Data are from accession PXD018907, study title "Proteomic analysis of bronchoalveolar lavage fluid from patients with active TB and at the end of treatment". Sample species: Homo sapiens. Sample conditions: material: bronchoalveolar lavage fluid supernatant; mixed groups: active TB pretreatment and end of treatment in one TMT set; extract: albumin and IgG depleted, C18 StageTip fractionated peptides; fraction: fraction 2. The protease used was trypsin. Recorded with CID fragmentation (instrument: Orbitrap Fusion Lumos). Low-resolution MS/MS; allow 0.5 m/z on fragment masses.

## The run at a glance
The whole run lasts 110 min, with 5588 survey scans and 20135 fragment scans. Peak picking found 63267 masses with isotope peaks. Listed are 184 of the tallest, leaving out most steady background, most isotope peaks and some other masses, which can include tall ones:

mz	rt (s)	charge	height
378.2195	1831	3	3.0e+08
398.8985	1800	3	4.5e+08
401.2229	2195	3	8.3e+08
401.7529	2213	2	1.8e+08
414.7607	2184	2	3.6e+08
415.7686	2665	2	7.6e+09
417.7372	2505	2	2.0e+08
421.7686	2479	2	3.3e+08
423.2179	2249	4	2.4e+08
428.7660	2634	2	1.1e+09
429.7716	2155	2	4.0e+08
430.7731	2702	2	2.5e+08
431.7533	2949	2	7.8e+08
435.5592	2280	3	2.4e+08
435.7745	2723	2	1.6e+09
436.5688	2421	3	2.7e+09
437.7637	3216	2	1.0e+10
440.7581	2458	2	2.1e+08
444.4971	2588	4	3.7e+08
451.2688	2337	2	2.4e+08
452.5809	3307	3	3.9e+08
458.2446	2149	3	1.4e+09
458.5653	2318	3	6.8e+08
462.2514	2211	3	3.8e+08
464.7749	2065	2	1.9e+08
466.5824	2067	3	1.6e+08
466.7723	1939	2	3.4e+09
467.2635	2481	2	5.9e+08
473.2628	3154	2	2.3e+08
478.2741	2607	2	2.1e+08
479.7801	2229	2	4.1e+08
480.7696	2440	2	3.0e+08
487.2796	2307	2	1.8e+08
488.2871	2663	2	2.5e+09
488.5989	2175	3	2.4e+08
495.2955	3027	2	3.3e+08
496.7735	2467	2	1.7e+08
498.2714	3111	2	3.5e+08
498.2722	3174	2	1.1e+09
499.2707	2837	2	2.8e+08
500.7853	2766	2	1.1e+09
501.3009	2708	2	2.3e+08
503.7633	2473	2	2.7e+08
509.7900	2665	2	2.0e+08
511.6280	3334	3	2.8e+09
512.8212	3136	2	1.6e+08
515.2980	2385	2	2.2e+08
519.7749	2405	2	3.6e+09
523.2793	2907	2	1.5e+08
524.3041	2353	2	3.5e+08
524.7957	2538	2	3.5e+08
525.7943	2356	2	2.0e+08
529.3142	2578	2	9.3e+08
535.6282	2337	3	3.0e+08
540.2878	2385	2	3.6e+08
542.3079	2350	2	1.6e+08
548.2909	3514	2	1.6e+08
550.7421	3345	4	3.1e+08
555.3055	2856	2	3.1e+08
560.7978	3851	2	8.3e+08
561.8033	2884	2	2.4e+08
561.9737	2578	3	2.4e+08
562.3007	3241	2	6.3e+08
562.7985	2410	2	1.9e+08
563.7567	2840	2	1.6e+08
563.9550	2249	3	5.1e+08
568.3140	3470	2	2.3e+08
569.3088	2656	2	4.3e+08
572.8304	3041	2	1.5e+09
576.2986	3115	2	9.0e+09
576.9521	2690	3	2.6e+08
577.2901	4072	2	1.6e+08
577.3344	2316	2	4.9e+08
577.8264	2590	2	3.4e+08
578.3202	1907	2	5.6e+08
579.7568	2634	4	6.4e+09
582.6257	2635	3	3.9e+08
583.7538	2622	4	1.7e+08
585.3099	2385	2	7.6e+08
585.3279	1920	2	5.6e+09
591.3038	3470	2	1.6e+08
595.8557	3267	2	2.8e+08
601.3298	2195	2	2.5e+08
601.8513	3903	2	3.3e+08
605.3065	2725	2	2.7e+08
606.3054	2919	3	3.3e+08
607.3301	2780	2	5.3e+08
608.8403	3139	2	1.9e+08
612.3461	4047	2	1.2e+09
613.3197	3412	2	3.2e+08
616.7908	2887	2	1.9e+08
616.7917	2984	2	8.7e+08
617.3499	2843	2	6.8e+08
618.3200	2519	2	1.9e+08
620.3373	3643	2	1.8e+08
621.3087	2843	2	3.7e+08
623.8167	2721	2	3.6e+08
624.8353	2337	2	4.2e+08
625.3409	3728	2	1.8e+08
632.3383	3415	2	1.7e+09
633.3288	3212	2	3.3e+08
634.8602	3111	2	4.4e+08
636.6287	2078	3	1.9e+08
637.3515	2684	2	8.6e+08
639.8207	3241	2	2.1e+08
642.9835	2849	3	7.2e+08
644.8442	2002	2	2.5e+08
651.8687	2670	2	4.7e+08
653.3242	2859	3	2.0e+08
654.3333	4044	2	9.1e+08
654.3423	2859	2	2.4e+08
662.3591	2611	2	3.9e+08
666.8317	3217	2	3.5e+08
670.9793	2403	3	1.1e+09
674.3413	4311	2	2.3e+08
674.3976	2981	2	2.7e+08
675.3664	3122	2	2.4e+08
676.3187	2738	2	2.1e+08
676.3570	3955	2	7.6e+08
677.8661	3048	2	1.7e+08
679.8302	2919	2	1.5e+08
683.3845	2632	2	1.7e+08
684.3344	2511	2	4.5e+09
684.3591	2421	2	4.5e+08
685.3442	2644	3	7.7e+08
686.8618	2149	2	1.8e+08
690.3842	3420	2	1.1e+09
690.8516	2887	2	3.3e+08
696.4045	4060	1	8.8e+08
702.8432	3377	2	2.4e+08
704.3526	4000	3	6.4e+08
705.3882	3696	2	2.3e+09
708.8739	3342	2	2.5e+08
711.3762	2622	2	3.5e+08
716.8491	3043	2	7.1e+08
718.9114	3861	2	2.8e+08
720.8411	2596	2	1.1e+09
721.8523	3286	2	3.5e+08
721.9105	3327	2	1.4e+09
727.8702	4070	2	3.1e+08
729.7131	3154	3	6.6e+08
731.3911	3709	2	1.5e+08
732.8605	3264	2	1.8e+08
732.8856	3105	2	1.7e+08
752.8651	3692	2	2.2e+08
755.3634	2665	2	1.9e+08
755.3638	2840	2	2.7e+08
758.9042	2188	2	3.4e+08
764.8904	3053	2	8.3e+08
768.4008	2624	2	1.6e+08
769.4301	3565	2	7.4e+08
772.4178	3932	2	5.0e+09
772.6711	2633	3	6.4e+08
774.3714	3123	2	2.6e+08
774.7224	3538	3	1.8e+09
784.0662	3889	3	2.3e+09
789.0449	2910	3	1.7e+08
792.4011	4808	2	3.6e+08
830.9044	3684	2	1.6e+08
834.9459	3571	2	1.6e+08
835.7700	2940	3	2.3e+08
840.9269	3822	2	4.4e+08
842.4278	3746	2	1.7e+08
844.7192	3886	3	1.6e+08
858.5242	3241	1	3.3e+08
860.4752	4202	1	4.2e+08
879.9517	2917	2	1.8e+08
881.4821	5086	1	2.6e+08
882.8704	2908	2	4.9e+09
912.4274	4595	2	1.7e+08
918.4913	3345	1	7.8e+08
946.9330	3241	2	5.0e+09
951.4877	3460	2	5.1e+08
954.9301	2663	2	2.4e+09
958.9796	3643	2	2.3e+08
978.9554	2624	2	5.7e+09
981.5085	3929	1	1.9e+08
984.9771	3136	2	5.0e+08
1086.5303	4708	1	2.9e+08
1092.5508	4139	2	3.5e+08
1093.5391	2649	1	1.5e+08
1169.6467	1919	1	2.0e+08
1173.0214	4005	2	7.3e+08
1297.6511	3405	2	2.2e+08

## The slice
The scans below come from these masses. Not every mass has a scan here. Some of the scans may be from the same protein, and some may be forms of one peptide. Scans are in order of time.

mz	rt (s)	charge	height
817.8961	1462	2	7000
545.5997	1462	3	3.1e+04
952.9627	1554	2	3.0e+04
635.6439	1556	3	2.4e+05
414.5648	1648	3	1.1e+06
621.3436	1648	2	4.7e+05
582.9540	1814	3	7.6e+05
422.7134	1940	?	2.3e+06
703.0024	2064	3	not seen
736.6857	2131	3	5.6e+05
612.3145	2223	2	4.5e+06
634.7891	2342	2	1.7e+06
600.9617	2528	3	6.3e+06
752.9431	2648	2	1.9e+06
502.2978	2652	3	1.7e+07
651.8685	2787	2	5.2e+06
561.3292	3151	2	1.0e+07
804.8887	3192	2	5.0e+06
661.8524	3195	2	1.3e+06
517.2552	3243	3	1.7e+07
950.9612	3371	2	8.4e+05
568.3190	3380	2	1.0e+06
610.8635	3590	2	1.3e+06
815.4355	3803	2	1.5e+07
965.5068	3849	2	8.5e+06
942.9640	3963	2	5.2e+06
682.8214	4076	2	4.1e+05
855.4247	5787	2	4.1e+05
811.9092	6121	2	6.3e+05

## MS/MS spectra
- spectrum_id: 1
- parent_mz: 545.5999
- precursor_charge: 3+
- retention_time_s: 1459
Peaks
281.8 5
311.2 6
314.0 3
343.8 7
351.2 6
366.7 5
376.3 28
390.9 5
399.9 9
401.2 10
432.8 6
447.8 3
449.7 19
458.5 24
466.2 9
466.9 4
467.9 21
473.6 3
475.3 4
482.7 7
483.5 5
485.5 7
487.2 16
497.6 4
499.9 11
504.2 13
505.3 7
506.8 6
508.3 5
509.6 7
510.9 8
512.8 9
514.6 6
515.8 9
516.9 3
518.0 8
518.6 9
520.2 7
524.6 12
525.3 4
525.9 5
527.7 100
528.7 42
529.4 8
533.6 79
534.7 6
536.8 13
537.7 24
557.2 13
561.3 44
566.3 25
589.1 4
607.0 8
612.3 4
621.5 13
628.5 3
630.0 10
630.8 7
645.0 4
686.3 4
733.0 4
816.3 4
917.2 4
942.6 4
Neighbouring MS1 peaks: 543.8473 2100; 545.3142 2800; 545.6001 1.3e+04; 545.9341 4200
Match: (+229.16)-HGM(+15.99)DDDGTGQK(+229.16) (confidence 98%)
Fragment ions: y3 561.3, y1 376.3, b9++ 566.3, b8++ 537.7, b6++ 458.5, b6-H2O++ 449.7, b7++ or y2-NH3 487.2, y2 504.2, b9-H2O++ 557.2, b5++ 401.2, y7-H2O++ 466.2, y7++ 475.3, b4 686.3

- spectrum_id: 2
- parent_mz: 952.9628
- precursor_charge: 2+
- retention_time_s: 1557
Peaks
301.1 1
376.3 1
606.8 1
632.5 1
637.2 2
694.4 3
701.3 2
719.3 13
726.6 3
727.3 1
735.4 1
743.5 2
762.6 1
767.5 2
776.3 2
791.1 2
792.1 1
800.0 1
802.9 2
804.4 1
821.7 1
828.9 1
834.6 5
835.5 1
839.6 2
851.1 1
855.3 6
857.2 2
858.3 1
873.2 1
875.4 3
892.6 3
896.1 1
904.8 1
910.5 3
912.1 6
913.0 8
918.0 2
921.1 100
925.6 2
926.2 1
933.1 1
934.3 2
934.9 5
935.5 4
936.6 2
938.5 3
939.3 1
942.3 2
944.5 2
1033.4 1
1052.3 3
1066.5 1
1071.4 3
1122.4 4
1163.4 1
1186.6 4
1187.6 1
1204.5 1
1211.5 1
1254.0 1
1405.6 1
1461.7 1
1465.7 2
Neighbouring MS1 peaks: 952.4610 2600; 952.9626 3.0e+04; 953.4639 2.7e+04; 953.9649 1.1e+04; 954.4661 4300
Match: (+229.16)-AAQHGM(+15.99)DDDGTGQK(+229.16) (confidence 90%)
Fragment ions: y5 719.3, y6 834.6, b9 1186.6, b8 1071.4, b7-H2O 938.5, b5 694.4, y13++ 802.9, y6 M+1 835.5, b9 M+1 1187.6, b7-H2O M+1 939.3

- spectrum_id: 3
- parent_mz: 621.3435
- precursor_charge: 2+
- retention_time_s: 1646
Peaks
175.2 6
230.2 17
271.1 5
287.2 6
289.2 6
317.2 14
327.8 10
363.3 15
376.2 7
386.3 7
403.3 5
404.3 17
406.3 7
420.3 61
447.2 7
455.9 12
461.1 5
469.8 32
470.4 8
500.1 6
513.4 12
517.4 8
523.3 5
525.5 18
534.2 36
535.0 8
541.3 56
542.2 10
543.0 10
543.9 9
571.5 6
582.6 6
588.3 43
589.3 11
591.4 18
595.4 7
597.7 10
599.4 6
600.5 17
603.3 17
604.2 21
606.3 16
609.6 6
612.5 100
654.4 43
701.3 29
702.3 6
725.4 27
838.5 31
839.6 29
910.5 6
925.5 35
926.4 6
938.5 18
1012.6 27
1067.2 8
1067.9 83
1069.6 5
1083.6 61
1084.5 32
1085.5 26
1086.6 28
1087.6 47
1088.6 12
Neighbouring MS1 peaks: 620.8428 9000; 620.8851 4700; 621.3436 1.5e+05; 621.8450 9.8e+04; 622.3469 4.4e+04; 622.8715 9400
Match: (+229.16)-SSHIANVER (confidence 99%)
Fragment ions: prec-H2O++ 612.5, b3 541.3, y5 588.3, b4 654.4, b8++ 534.2, y8 925.5, b7++ 469.8, y7 838.5, y6 701.3, b5 725.4, b7 938.5, b2 404.3, b5++ 363.3, b1 317.2, a3 513.4, y5 M+1 589.3, b4++ 327.8, b3 M+1 542.2, y4 517.4, a2 376.2, y8 M+1 926.4, y2-NH3 287.2, y6 M+1 702.3, a1 289.2, y1 175.2, a7 910.5, y3 403.3, b3-H2O 523.3

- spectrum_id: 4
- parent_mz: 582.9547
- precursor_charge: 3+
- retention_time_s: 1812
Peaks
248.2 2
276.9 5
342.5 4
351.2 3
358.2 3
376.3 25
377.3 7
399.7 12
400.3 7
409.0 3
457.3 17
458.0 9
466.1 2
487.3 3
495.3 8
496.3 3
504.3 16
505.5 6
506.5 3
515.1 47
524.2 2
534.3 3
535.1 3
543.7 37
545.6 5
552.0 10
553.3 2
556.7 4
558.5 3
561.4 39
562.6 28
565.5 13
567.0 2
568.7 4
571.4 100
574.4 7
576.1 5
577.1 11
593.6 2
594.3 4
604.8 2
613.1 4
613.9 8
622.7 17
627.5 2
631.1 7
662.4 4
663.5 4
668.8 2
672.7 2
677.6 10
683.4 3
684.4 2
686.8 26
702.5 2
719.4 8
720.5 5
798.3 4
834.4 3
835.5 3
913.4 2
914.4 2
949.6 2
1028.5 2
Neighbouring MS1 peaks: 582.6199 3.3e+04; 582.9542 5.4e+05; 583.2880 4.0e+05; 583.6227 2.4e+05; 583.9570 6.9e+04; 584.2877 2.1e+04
Relative to scan 1, this peptide measures about 112.06 Da heavier. The peaks in common include that scan's y1, y2 and y3. Shifted by that mass, divided by the ion's charge: scan 1's b4 to 798.3 (b5 here), b5++ to 457.3 (b6++ here), b9++ to 622.7 (b10++ here).
Match: (+229.16)-QHGMDDDGTGQK(+229.16) (confidence 99%)
Fragment ions: b7++ 515.1, y3 561.4, b8++ 543.7, y1 376.3, b10++ 622.7, b6++ 457.3, y2 504.3, b5++ 399.7, prec-H2O+++ 577.1, b11-H2O++ or b11-NH3++ 677.6, y5 719.4, b2 495.3, y1 M+1 377.3, y2 M+1 505.5, y5 M+1 720.5, y4 662.4, b5 798.3, b4 683.4, b2 M+1 496.3, y6 834.4, y2-NH3 487.3, b6 913.4, b7 1028.5, y7 949.6

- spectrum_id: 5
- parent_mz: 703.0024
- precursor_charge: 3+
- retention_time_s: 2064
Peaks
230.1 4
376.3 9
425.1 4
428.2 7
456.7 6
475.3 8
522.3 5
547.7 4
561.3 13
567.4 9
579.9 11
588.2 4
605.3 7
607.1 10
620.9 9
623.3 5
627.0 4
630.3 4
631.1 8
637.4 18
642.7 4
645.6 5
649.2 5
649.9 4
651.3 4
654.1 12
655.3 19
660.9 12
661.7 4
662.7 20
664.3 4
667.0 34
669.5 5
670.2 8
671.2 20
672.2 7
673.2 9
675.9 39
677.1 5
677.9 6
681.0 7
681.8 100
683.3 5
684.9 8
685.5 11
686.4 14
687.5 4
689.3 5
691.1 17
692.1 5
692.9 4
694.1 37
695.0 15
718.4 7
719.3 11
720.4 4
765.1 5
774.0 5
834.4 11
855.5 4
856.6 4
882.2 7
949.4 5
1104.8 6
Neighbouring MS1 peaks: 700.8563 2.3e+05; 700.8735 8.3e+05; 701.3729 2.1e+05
Against scan 1, this peptide measures about 472.21 Da heavier. Recurring here: that scan's y1, y3 and y7++. Shifted by that mass, divided by the ion's charge: scan 1's b5++ to 637.4 (b10++ here), b8++ to 774.0 (b13++ here).
Match: (+229.16)-AM(+15.99)AAQHGMDDDGTGQK(+229.16) (confidence 99%)
Fragment ions: b10++ 637.4, y3 561.3, y6 834.4, y5 719.3, b9++ 579.9, y1 376.3, y7++ 475.3, b6++ 428.2, b5 718.4, b7++ 456.7, b8++ 522.3, y7 949.4, b13++ 774.0, b6 855.5, y5 M+1 720.4

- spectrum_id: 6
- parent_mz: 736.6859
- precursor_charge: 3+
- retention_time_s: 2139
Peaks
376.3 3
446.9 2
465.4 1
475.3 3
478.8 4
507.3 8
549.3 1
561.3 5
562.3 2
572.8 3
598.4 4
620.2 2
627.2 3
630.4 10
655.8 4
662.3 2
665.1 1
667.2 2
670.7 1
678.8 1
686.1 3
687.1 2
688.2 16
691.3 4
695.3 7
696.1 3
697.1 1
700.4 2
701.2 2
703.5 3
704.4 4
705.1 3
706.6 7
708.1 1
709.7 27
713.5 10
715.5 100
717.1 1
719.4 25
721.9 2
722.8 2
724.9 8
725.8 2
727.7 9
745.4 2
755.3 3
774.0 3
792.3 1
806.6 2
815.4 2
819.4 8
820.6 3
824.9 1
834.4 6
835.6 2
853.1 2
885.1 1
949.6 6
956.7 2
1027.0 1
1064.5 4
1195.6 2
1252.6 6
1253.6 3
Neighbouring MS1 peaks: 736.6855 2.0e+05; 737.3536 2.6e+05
Relative to scan 5, this peptide measures about 101.05 Da heavier. Recurring here: scan 5's y1, y3, y5, y6 and y7++. Shifted by that mass, divided by the ion's charge: that scan's b5 to 819.4 (b6 here), b6++ to 478.8 (b7++ here), b7++ to 507.3 (b8++ here), b8++ to 572.8 (b9++ here), b9++ to 630.4 (b10++ here).
Match: (+229.16)-TAM(+15.99)AAQHGMDDDGTGQK(+229.16) (confidence 99%)
Fragment ions: y5 719.4, b11++ 688.2, b10++ 630.4, b8++ 507.3, b6 819.4, y11++ 695.3, y6 834.4, y10 1252.6, y3 561.3, y8 1064.5, y9++ 598.4, b5 691.3, b7++ 478.8, b9++ 572.8, y7++ 475.3, y1 376.3, b6 M+1 820.6, y10 M+1 1253.6, b13++ 774.0, b14-H2O++ 815.4, y4 662.3, y9 1195.6, y6 M+1 835.6, y3 M+1 562.3

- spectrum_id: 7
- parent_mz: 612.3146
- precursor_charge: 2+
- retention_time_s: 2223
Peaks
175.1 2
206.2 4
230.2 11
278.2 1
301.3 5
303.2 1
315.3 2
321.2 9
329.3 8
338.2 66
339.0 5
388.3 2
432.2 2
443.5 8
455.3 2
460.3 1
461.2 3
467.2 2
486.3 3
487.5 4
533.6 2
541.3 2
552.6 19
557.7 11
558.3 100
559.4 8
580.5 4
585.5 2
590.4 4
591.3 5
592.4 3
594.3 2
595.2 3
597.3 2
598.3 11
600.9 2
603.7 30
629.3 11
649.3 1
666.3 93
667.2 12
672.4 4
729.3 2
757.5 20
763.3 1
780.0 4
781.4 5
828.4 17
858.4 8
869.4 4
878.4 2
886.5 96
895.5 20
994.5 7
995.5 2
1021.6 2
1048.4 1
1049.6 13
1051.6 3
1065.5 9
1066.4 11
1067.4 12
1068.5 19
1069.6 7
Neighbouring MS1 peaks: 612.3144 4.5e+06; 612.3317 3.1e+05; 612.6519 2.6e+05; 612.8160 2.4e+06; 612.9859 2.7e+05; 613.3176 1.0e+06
Match: (+229.16)-VNDAQEYR (confidence 99%)
Fragment ions: b3 558.3, b6 886.5, y5 666.3, y2 338.2, prec-H2O++ 603.7, b5 757.5, y7 895.5, b7 1049.6, y5 M+1 667.2, b4 629.3, y2-NH3 321.2, b3 M+1 559.4, b1 329.3, b2 443.5, y6 781.4, a1 301.3, b6-NH3 869.4, y4 595.2, y7-NH3 878.4, a7 1021.6

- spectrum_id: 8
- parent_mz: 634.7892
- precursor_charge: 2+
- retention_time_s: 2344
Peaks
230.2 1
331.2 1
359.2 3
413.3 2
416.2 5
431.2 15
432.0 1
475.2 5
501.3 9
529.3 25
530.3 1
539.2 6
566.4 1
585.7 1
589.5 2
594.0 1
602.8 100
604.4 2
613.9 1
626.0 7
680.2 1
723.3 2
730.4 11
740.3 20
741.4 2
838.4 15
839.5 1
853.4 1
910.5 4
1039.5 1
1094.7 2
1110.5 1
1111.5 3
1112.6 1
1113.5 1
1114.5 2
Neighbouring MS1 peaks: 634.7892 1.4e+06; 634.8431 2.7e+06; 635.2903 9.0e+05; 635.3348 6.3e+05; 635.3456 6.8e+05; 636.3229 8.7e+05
Match: (+229.16)-AWQDC(+57.02)GM(+15.99)R (confidence 60%); none of these (confidence 40%)
Fragment ions: b4 730.4, prec-H2O++ 626.0, y4 539.2

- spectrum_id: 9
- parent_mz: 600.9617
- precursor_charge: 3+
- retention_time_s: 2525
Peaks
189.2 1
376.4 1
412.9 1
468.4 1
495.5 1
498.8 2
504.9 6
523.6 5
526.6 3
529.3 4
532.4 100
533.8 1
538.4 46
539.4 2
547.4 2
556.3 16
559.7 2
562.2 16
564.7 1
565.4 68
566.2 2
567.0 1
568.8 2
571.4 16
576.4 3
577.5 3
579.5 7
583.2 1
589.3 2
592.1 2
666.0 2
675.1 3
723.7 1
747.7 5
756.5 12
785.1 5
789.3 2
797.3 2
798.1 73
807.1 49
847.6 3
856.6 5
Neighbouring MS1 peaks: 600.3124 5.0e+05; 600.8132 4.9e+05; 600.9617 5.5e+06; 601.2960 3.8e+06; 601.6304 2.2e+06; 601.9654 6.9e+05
Match: (+229.16)-THIQDNHDGTYTVA (confidence 99%)
Fragment ions: b12-H2O++ 798.1, b12++ 807.1, b7++ or b12+++ 538.4, b13+++ 571.4, b11++ 756.5, b13++ 856.6, b7-H2O++ 529.3, b10++ 675.1, b13-H2O++ 847.6

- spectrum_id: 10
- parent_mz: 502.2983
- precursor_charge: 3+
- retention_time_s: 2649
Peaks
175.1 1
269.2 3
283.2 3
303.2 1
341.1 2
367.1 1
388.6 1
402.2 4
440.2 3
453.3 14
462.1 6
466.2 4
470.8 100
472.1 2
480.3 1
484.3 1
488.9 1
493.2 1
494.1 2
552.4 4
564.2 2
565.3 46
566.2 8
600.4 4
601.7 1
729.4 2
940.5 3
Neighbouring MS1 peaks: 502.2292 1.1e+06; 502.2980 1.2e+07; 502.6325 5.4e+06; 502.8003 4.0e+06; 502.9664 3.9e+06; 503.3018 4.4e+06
Match: (+229.16)-HVVPNEVVVQR (confidence 99%)
Fragment ions: y8++ 470.8, b3 565.3, b6++ 453.3, b3 M+1 566.2, y3 402.2, y5 600.4, b2 466.2, b8++ 552.4, b3++ 283.2, y8 940.5, y6 729.4, y1 175.1, y2 303.2

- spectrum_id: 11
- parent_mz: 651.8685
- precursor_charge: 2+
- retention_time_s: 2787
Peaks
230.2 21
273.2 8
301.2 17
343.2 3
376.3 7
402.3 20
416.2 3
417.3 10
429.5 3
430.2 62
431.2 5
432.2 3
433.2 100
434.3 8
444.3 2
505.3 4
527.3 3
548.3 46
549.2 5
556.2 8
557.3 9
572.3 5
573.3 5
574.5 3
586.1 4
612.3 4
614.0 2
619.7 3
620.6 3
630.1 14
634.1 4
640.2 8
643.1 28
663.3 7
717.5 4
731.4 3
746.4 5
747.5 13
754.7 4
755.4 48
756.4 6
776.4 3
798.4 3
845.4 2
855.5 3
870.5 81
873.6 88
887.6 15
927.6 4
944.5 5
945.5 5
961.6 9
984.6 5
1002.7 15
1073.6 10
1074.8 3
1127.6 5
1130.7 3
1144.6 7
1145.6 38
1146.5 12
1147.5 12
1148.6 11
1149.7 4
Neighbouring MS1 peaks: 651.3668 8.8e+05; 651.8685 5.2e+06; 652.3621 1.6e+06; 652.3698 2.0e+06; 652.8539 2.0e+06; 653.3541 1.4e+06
Match: (+229.16)-AEPIDDGK(+229.16) (confidence 99%)
Fragment ions: y2 433.2, y6 873.6, b6 870.5, b2 430.2, b5 755.4, y3 548.3, prec-H2O++ 643.1, a2 402.3, b1 301.2, y7 1002.7, a1 273.2, y2 M+1 434.3, y1 376.3, y4 663.3, b5 M+1 756.4, y3 M+1 549.2, b2 M+1 431.2, y7-H2O 984.6, b7 927.6, b3 527.3, y2-NH3 416.2, y5 776.4, y6-H2O 855.5

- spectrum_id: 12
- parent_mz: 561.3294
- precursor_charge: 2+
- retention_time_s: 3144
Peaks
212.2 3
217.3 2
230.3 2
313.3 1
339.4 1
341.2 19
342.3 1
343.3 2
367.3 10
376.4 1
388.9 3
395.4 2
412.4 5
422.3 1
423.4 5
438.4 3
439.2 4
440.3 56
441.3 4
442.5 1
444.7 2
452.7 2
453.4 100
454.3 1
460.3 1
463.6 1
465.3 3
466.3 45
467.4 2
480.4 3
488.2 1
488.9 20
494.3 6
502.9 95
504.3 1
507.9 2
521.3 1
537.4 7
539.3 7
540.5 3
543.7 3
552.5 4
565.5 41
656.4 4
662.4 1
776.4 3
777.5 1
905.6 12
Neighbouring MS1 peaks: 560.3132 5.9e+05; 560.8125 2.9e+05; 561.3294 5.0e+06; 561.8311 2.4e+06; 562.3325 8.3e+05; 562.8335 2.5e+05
Relative to scan 10, this peptide measures about 383.23 Da lighter. Shared peaks include that scan's b2, b3 and b6++. Moved by the same mass: that scan's y5 to 217.3 (y2 here).
Match: (+229.16)-HVVPNEVV (confidence 99%)
Fragment ions: b6++ 453.4, b7++ 502.9, b2 466.3, b3 565.5, b6 905.6, b1 367.3, a3 537.4, y5-H2O 539.3, prec-H2O++ 552.5, y6 656.4, b5 776.4, a2 438.4, y2 217.3, b2 M+1 467.4, b5 M+1 777.5

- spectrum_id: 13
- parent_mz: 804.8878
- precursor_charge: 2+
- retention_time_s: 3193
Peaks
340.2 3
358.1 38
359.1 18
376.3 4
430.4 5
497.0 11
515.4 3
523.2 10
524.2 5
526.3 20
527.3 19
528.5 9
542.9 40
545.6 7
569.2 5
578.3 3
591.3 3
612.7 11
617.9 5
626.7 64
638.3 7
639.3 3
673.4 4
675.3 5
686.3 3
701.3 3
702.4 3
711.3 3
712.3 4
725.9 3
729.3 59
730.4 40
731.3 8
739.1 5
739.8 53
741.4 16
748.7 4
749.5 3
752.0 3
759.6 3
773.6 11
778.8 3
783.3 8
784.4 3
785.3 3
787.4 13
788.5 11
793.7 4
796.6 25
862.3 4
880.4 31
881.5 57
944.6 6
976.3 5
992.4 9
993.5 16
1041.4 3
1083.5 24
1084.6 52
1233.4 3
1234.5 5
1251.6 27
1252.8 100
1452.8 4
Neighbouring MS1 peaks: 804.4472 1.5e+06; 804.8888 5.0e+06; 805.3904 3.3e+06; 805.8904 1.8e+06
Match: (+229.16)-THTC(+57.02)PPC(+57.02)PAPEL (confidence 99%)
Fragment ions: b4 729.3, b11++ 739.8, y3 358.1, y8 880.4, b9 1251.6, b7 1083.5, y5 526.3, y7 783.3, b3 569.2, b9-NH3 1234.5, b4-NH3 712.3, y8-H2O 862.3, y7 M+1 784.4, a4 701.3, b4-H2O 711.3, y3-H2O 340.2, y6 686.3

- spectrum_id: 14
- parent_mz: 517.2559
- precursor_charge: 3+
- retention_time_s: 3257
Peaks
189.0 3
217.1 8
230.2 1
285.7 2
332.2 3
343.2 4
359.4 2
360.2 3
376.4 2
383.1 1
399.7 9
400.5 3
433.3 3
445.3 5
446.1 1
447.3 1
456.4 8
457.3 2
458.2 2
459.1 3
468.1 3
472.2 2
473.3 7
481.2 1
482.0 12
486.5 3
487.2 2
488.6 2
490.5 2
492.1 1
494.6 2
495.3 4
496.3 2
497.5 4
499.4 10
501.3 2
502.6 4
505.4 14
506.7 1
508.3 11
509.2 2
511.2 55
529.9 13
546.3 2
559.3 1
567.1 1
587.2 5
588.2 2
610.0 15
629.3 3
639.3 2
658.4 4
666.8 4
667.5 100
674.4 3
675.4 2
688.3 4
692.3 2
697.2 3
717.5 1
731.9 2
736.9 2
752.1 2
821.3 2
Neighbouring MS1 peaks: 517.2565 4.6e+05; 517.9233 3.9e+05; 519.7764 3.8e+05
Match: SEDC(+57.02)FILDHGK(+229.16) (confidence 99%)
Fragment ions: y9++ 667.5, prec-H2O+++ 511.2, y8++ 610.0, y7++ 529.9, b8-H2O++ 482.0, y5++ 399.7, b2 217.1, y6++ 456.4, b3 332.2

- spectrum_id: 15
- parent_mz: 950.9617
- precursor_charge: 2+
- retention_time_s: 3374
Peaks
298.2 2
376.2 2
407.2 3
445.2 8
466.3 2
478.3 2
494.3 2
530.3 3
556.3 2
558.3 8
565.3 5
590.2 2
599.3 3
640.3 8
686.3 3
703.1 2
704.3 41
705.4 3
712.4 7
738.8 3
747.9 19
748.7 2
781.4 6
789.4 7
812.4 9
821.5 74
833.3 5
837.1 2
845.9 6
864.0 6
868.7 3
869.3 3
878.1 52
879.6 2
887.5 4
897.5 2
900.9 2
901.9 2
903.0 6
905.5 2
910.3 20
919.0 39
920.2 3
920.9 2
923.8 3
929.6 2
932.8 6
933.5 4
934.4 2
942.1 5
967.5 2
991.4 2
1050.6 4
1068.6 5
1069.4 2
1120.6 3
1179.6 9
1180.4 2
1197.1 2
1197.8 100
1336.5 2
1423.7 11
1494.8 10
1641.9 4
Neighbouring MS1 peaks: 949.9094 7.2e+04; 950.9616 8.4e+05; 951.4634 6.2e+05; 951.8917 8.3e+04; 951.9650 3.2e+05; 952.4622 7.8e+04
Match: (+229.16)-VHVSEEGTEPEAM(+15.99)LQ (confidence 99%)
Fragment ions: b9 1197.8, b13++ 821.5, b14++ 878.1, y6 704.3, b6 910.3, b12++ 747.9, b11 1423.7, b12 1494.8, b13-H2O++ 812.4, b9-H2O 1179.6, b5 781.4, b8 1068.6, b3 565.3, y7 833.3, prec-H2O++ 942.1, b8-H2O 1050.6, b13 1641.9, y6 M+1 705.4, y3 407.2, y6-H2O 686.3, y10 1120.6, b2 466.3, y4 478.3, y12 1336.5, b7 967.5, y9 991.4, b8 M+1 1069.4, b9-H2O M+1 1180.4, y5-NH3 590.2

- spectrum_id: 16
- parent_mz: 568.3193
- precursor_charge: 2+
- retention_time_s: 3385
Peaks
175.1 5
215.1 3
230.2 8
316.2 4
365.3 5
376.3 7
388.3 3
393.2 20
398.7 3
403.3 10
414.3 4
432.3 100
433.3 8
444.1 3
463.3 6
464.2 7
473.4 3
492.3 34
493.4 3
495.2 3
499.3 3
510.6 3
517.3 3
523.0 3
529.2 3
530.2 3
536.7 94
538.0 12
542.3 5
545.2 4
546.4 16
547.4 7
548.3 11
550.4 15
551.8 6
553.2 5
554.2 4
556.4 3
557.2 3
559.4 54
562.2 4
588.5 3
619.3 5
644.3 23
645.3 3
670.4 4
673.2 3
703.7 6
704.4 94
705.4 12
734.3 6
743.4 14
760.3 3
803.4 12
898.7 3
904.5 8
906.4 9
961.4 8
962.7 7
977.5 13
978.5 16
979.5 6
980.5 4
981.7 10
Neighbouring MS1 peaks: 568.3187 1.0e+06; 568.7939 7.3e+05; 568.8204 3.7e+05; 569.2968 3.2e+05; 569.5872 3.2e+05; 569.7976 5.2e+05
Match: (+229.16)-YVPDVTGR (confidence 99%)
Fragment ions: y4 432.3, b4 704.4, prec-H2O++ 559.4, b2 492.3, y6 644.3, b1 393.2, y7 743.4, b5 803.4, b4 M+1 705.4, b7 961.4, b6 904.5, y4 M+1 433.3, a2 464.2, a1 365.3, y1 175.1, y4-H2O 414.3, y3-NH3 316.2, y5-H2O 529.2, y6 M+1 645.3, b2 M+1 493.4, y2-NH3 215.1

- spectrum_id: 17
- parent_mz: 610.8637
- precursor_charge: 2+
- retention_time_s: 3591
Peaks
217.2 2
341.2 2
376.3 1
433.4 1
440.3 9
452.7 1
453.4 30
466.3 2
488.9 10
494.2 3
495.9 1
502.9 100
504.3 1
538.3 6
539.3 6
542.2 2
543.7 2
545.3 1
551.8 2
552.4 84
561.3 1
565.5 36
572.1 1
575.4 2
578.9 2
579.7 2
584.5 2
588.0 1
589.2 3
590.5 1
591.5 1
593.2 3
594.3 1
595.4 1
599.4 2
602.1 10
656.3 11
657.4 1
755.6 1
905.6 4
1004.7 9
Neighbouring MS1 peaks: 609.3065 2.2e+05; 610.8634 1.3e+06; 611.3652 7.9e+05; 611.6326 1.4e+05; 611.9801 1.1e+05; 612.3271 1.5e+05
Compared with scan 12, this peptide measures about 99.07 Da heavier. Recurring here: that scan's b3, b6, b6++, b7++ and y2.
Match: (+229.16)-HVVPNEVVV (confidence 99%)
Fragment ions: b7++ 502.9, b8++ 552.4, b3 565.5, b6++ 453.4, y6 656.3, prec-H2O++ 602.1, b7 1004.7, b6 905.6, y2 217.2, y6 M+1 657.4

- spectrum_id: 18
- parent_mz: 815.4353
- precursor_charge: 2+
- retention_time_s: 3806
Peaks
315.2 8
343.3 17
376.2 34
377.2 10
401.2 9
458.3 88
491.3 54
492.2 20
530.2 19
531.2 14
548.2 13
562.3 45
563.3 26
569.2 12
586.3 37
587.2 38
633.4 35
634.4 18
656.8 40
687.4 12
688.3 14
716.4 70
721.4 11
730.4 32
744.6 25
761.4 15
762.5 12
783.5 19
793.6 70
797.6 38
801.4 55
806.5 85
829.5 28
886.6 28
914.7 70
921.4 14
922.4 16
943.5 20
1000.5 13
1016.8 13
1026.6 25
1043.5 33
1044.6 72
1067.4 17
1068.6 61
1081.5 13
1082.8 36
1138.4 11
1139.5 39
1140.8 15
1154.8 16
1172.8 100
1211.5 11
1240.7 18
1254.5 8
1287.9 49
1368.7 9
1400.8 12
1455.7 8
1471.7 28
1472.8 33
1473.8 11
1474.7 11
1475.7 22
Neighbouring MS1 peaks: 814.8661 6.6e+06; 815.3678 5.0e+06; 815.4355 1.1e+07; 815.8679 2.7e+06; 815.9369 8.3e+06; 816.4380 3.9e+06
Match: (+229.16)-LDEELGGTPVQSR (confidence 99%)
Fragment ions: b2 458.3, prec-H2O++ 806.5, b8 1044.6, b4 716.4, y9 914.7, y8 801.4, b3 587.2, y5 586.3, y10 1043.5, b5 829.5, b6 886.6, y7 744.6, b8-H2O or y10-NH3 1026.6, b7 943.5, y8-H2O 783.5, b10 1240.7, b1 343.3, a4 688.3, y6 687.4, y8++ 401.2, b11 1368.7, a1 315.2, b12 1455.7

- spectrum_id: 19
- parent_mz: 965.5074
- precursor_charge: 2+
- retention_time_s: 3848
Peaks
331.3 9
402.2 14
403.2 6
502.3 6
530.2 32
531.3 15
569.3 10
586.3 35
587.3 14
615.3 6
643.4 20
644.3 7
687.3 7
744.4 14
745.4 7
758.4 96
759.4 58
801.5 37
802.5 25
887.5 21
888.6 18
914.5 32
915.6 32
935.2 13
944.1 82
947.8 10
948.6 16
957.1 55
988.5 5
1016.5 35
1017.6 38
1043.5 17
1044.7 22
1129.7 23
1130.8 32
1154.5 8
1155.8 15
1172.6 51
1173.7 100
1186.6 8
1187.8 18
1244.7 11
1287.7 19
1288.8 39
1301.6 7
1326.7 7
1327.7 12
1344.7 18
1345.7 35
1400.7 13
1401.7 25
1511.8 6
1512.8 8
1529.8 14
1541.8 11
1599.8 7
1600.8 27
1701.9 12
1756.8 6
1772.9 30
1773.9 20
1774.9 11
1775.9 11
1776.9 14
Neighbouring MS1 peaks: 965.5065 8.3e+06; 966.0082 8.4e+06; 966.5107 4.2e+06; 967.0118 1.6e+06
Against scan 18, the neutral mass is about 300.14 Da heavier. The peaks in common include scan 18's y5, y6, y7, y8, y9 and y10. Shifted by that mass: that scan's b1 to 643.4 (b4 here), b2 to 758.4 (b5 here), b3 to 887.5 (b6 here), b4 to 1016.5 (b7 here), b5 to 1129.7 (b8 here).
Match: (+229.16)-TAQLDEELGGTPVQSR (confidence 99%)
Fragment ions: b5 758.4, b5 M+1 759.4, y11 1172.6, y8 801.5, b7 1016.5, y5 586.3, y9 914.5, b3 530.2, b8 1129.7, b6 887.5, b4 643.4, y12 1287.7, b11 1344.7, y10 1043.5, b3 M+1 531.3, y7 744.4, b2 402.2, y5 M+1 587.3, y13 1400.7, b11-NH3 1327.7, y5-NH3 569.3, b1 331.3, b9 1186.6, y11-H2O 1154.5, a13 1512.8, y6 687.3, y7 M+1 745.4, y15 1599.8, b11-H2O 1326.7, y14-NH3 1511.8, a4 615.3, a3 502.3, a7 988.5

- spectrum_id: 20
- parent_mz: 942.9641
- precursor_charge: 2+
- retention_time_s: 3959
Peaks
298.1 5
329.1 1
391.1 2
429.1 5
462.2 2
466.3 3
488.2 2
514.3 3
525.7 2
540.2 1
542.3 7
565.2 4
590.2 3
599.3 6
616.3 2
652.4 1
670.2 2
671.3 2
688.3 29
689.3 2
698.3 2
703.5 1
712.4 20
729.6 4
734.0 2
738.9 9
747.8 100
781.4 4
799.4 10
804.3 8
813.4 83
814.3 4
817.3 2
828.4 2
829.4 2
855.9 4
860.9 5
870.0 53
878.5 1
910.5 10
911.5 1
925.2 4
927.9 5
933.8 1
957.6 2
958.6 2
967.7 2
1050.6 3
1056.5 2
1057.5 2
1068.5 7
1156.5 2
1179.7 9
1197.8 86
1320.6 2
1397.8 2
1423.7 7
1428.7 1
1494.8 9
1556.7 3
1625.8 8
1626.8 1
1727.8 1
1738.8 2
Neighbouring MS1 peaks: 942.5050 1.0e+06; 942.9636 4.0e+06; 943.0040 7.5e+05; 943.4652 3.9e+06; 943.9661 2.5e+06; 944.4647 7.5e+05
Relative to scan 15, the neutral mass is about 16.00 Da lighter. Shared peaks include scan 15's b3, b5, b6, b8, b9, b11, b12 and b12++. Shifted by that mass, divided by the ion's charge: that scan's b13 to 1625.8, b13++ to 813.4, b14++ to 870.0, y4 to 462.2, y6 to 688.3.
Match: (+229.16)-VHVSEEGTEPEAMLQ (confidence 99%)
Fragment ions: b12++ 747.8, b9 1197.8, b13++ 813.4, b14++ 870.0, y6 688.3, b11++ 712.4, y7-H2O 799.4, b6 910.5, b12 1494.8, b9-H2O 1179.7, b12-H2O++ 738.9, b13 1625.8, b11 1423.7, b8 1068.5, b9++ 599.3, b5 781.4, b3 565.2, b8-H2O 1050.6, y14 1556.7, b2 466.3, b14 1738.8, y7 817.3, y6 M+1 689.3, y4 462.2, b4 652.4, b13 M+1 1626.8, b6 M+1 911.5

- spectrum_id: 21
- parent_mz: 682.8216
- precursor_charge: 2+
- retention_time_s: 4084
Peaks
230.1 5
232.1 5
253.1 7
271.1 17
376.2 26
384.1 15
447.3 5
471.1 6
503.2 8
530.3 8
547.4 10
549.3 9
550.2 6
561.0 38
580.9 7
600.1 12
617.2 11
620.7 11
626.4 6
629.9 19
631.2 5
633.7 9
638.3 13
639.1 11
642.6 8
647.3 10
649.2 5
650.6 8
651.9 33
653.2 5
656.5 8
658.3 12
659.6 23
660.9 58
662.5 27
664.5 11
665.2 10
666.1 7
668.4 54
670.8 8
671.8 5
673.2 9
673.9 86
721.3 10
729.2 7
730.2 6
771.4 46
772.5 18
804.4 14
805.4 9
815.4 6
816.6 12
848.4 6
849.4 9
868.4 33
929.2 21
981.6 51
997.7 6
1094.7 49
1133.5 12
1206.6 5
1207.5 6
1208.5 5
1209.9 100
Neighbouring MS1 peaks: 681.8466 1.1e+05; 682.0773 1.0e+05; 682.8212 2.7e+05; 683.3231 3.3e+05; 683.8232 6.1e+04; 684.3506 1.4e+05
Match: (+229.16)-SEDC(+57.02)FILDH (confidence 98%)
Fragment ions: prec-H2O++ 673.9, b6 981.6, b7 1094.7, b3 561.0, b5 868.4, y2 271.1, y3 384.1, y6 804.4, b4 721.3, y6 M+1 805.4, y2-H2O 253.1, y5-H2O 626.4

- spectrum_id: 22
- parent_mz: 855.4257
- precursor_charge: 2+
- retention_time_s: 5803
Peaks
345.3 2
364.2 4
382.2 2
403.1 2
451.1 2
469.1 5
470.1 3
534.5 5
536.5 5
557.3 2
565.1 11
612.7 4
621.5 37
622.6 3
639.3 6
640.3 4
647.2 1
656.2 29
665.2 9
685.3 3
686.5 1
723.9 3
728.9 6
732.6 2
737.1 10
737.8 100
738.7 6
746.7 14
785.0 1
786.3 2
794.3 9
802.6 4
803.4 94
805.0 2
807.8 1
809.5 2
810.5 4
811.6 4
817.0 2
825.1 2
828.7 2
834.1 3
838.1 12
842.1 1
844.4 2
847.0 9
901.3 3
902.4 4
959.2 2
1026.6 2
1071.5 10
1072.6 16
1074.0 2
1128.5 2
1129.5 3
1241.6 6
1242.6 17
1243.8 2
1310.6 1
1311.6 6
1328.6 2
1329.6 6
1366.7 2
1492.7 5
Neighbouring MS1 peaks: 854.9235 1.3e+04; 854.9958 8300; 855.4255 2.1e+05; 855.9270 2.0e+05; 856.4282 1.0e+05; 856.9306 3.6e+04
Match: (+229.16)-DPDQTDGLGLSYLS (confidence 99%)
Fragment ions: b8 1071.5, y6 639.3, b10 1241.6, b11-NH3 1311.6, y4 469.1, y3-H2O 364.2, b6 901.3, b4 685.3, b1 345.3, y8 809.5, b3 557.3, b11 1328.6, b9 1128.5, y3 382.2, b11-H2O 1310.6

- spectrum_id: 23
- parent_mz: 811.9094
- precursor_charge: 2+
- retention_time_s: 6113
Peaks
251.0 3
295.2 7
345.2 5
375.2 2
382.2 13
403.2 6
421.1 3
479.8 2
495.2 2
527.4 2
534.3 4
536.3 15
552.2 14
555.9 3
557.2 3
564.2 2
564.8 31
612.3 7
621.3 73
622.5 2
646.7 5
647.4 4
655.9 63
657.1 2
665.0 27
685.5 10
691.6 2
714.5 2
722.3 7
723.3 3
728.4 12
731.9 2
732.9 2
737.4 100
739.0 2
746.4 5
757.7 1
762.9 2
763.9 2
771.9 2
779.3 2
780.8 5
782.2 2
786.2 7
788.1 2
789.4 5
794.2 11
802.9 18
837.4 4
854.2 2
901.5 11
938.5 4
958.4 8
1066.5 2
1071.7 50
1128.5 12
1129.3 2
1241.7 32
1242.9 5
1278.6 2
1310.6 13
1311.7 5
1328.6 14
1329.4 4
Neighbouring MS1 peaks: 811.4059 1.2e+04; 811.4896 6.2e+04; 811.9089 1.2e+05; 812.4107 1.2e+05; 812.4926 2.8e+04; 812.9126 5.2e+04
Compared with scan 22, this peptide measures about 87.03 Da lighter. Shared peaks include scan 22's b1, b3, b4, b6, b8, b9, b10 and b11. Moved by the same mass: scan 22's y3 to 295.2 (y2 here), y4 to 382.2 (y3 here), y6 to 552.2 (y5 here), y8 to 722.3 (y7 here).
Match: (+229.16)-DPDQTDGLGLSYL (confidence 99%)
Fragment ions: b8 1071.7, b10 1241.7, prec-H2O++ 802.9, b11 1328.6, y5 552.2, b11-H2O 1310.6, y3 382.2, b9 1128.5, b6 901.5, b4 685.5, b7 958.4, b5 786.2, y2 295.2, y7 722.3, b10 M+1 1242.9, b1 345.2, y5-H2O 534.3, b11 M+1 1329.4, y8 837.4, y6-H2O 647.4, y9 938.5, y7 M+1 723.3, b3 557.2

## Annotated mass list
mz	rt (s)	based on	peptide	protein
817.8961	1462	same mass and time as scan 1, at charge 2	(+229.16)-HGM(+15.99)DDDGTGQK(+229.16)	GSN
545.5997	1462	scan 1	(+229.16)-HGM(+15.99)DDDGTGQK(+229.16)	GSN
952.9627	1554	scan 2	(+229.16)-AAQHGM(+15.99)DDDGTGQK(+229.16)	GSN
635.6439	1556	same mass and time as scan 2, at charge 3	(+229.16)-AAQHGM(+15.99)DDDGTGQK(+229.16)	GSN
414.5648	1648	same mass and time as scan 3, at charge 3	(+229.16)-SSHIANVER	GSN
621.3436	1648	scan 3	(+229.16)-SSHIANVER	GSN
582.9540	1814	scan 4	(+229.16)-QHGMDDDGTGQK(+229.16)	GSN
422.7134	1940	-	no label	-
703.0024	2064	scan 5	(+229.16)-AM(+15.99)AAQHGMDDDGTGQK(+229.16)	GSN
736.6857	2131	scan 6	(+229.16)-TAM(+15.99)AAQHGMDDDGTGQK(+229.16)	GSN
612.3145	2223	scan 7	(+229.16)-VNDAQEYR	FETUB
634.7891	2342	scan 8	(+229.16)-AWQDC(+57.02)GM(+15.99)R (uncertain)	FETUB, if the peptide is right
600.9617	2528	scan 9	(+229.16)-THIQDNHDGTYTVA	FLNA
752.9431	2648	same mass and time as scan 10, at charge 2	(+229.16)-HVVPNEVVVQR	GSN
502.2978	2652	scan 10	(+229.16)-HVVPNEVVVQR	GSN
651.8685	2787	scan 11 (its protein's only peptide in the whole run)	(+229.16)-AEPIDDGK(+229.16)	BPIFA2 (rests on one peptide)
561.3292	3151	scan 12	(+229.16)-HVVPNEVV	GSN
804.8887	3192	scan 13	(+229.16)-THTC(+57.02)PPC(+57.02)PAPEL	Immunoglobulin gamma-1 heavy chain (P0DOX5) (or a close relative)
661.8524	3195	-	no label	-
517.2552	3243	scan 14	SEDC(+57.02)FILDHGK(+229.16)	GSN
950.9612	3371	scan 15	(+229.16)-VHVSEEGTEPEAM(+15.99)LQ	GSN
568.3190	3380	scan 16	(+229.16)-YVPDVTGR	FLNA
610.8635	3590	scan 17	(+229.16)-HVVPNEVVV	GSN
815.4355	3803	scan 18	(+229.16)-LDEELGGTPVQSR	GSN
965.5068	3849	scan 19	(+229.16)-TAQLDEELGGTPVQSR	GSN
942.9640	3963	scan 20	(+229.16)-VHVSEEGTEPEAMLQ	GSN
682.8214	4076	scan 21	(+229.16)-SEDC(+57.02)FILDH	GSN
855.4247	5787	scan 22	(+229.16)-DPDQTDGLGLSYLS	GSN
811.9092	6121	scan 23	(+229.16)-DPDQTDGLGLSYL	GSN

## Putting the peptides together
- Scans 1, 2, 3, 4, 5, 6, 10, 12, 14, 15, 17, 18, 19, 20, 21, 22 and 23: 16 peptides of Gelsolin (GSN, P06396). These scans cover residues 178-188, 258-272, 328-338, 398-419, 431-447 and 510-525 of its 782 residues.
- Scans 9 and 16: 2 peptides of Filamin-A (FLNA, P21333). These scans cover residues 1594-1615 of its 2647 residues.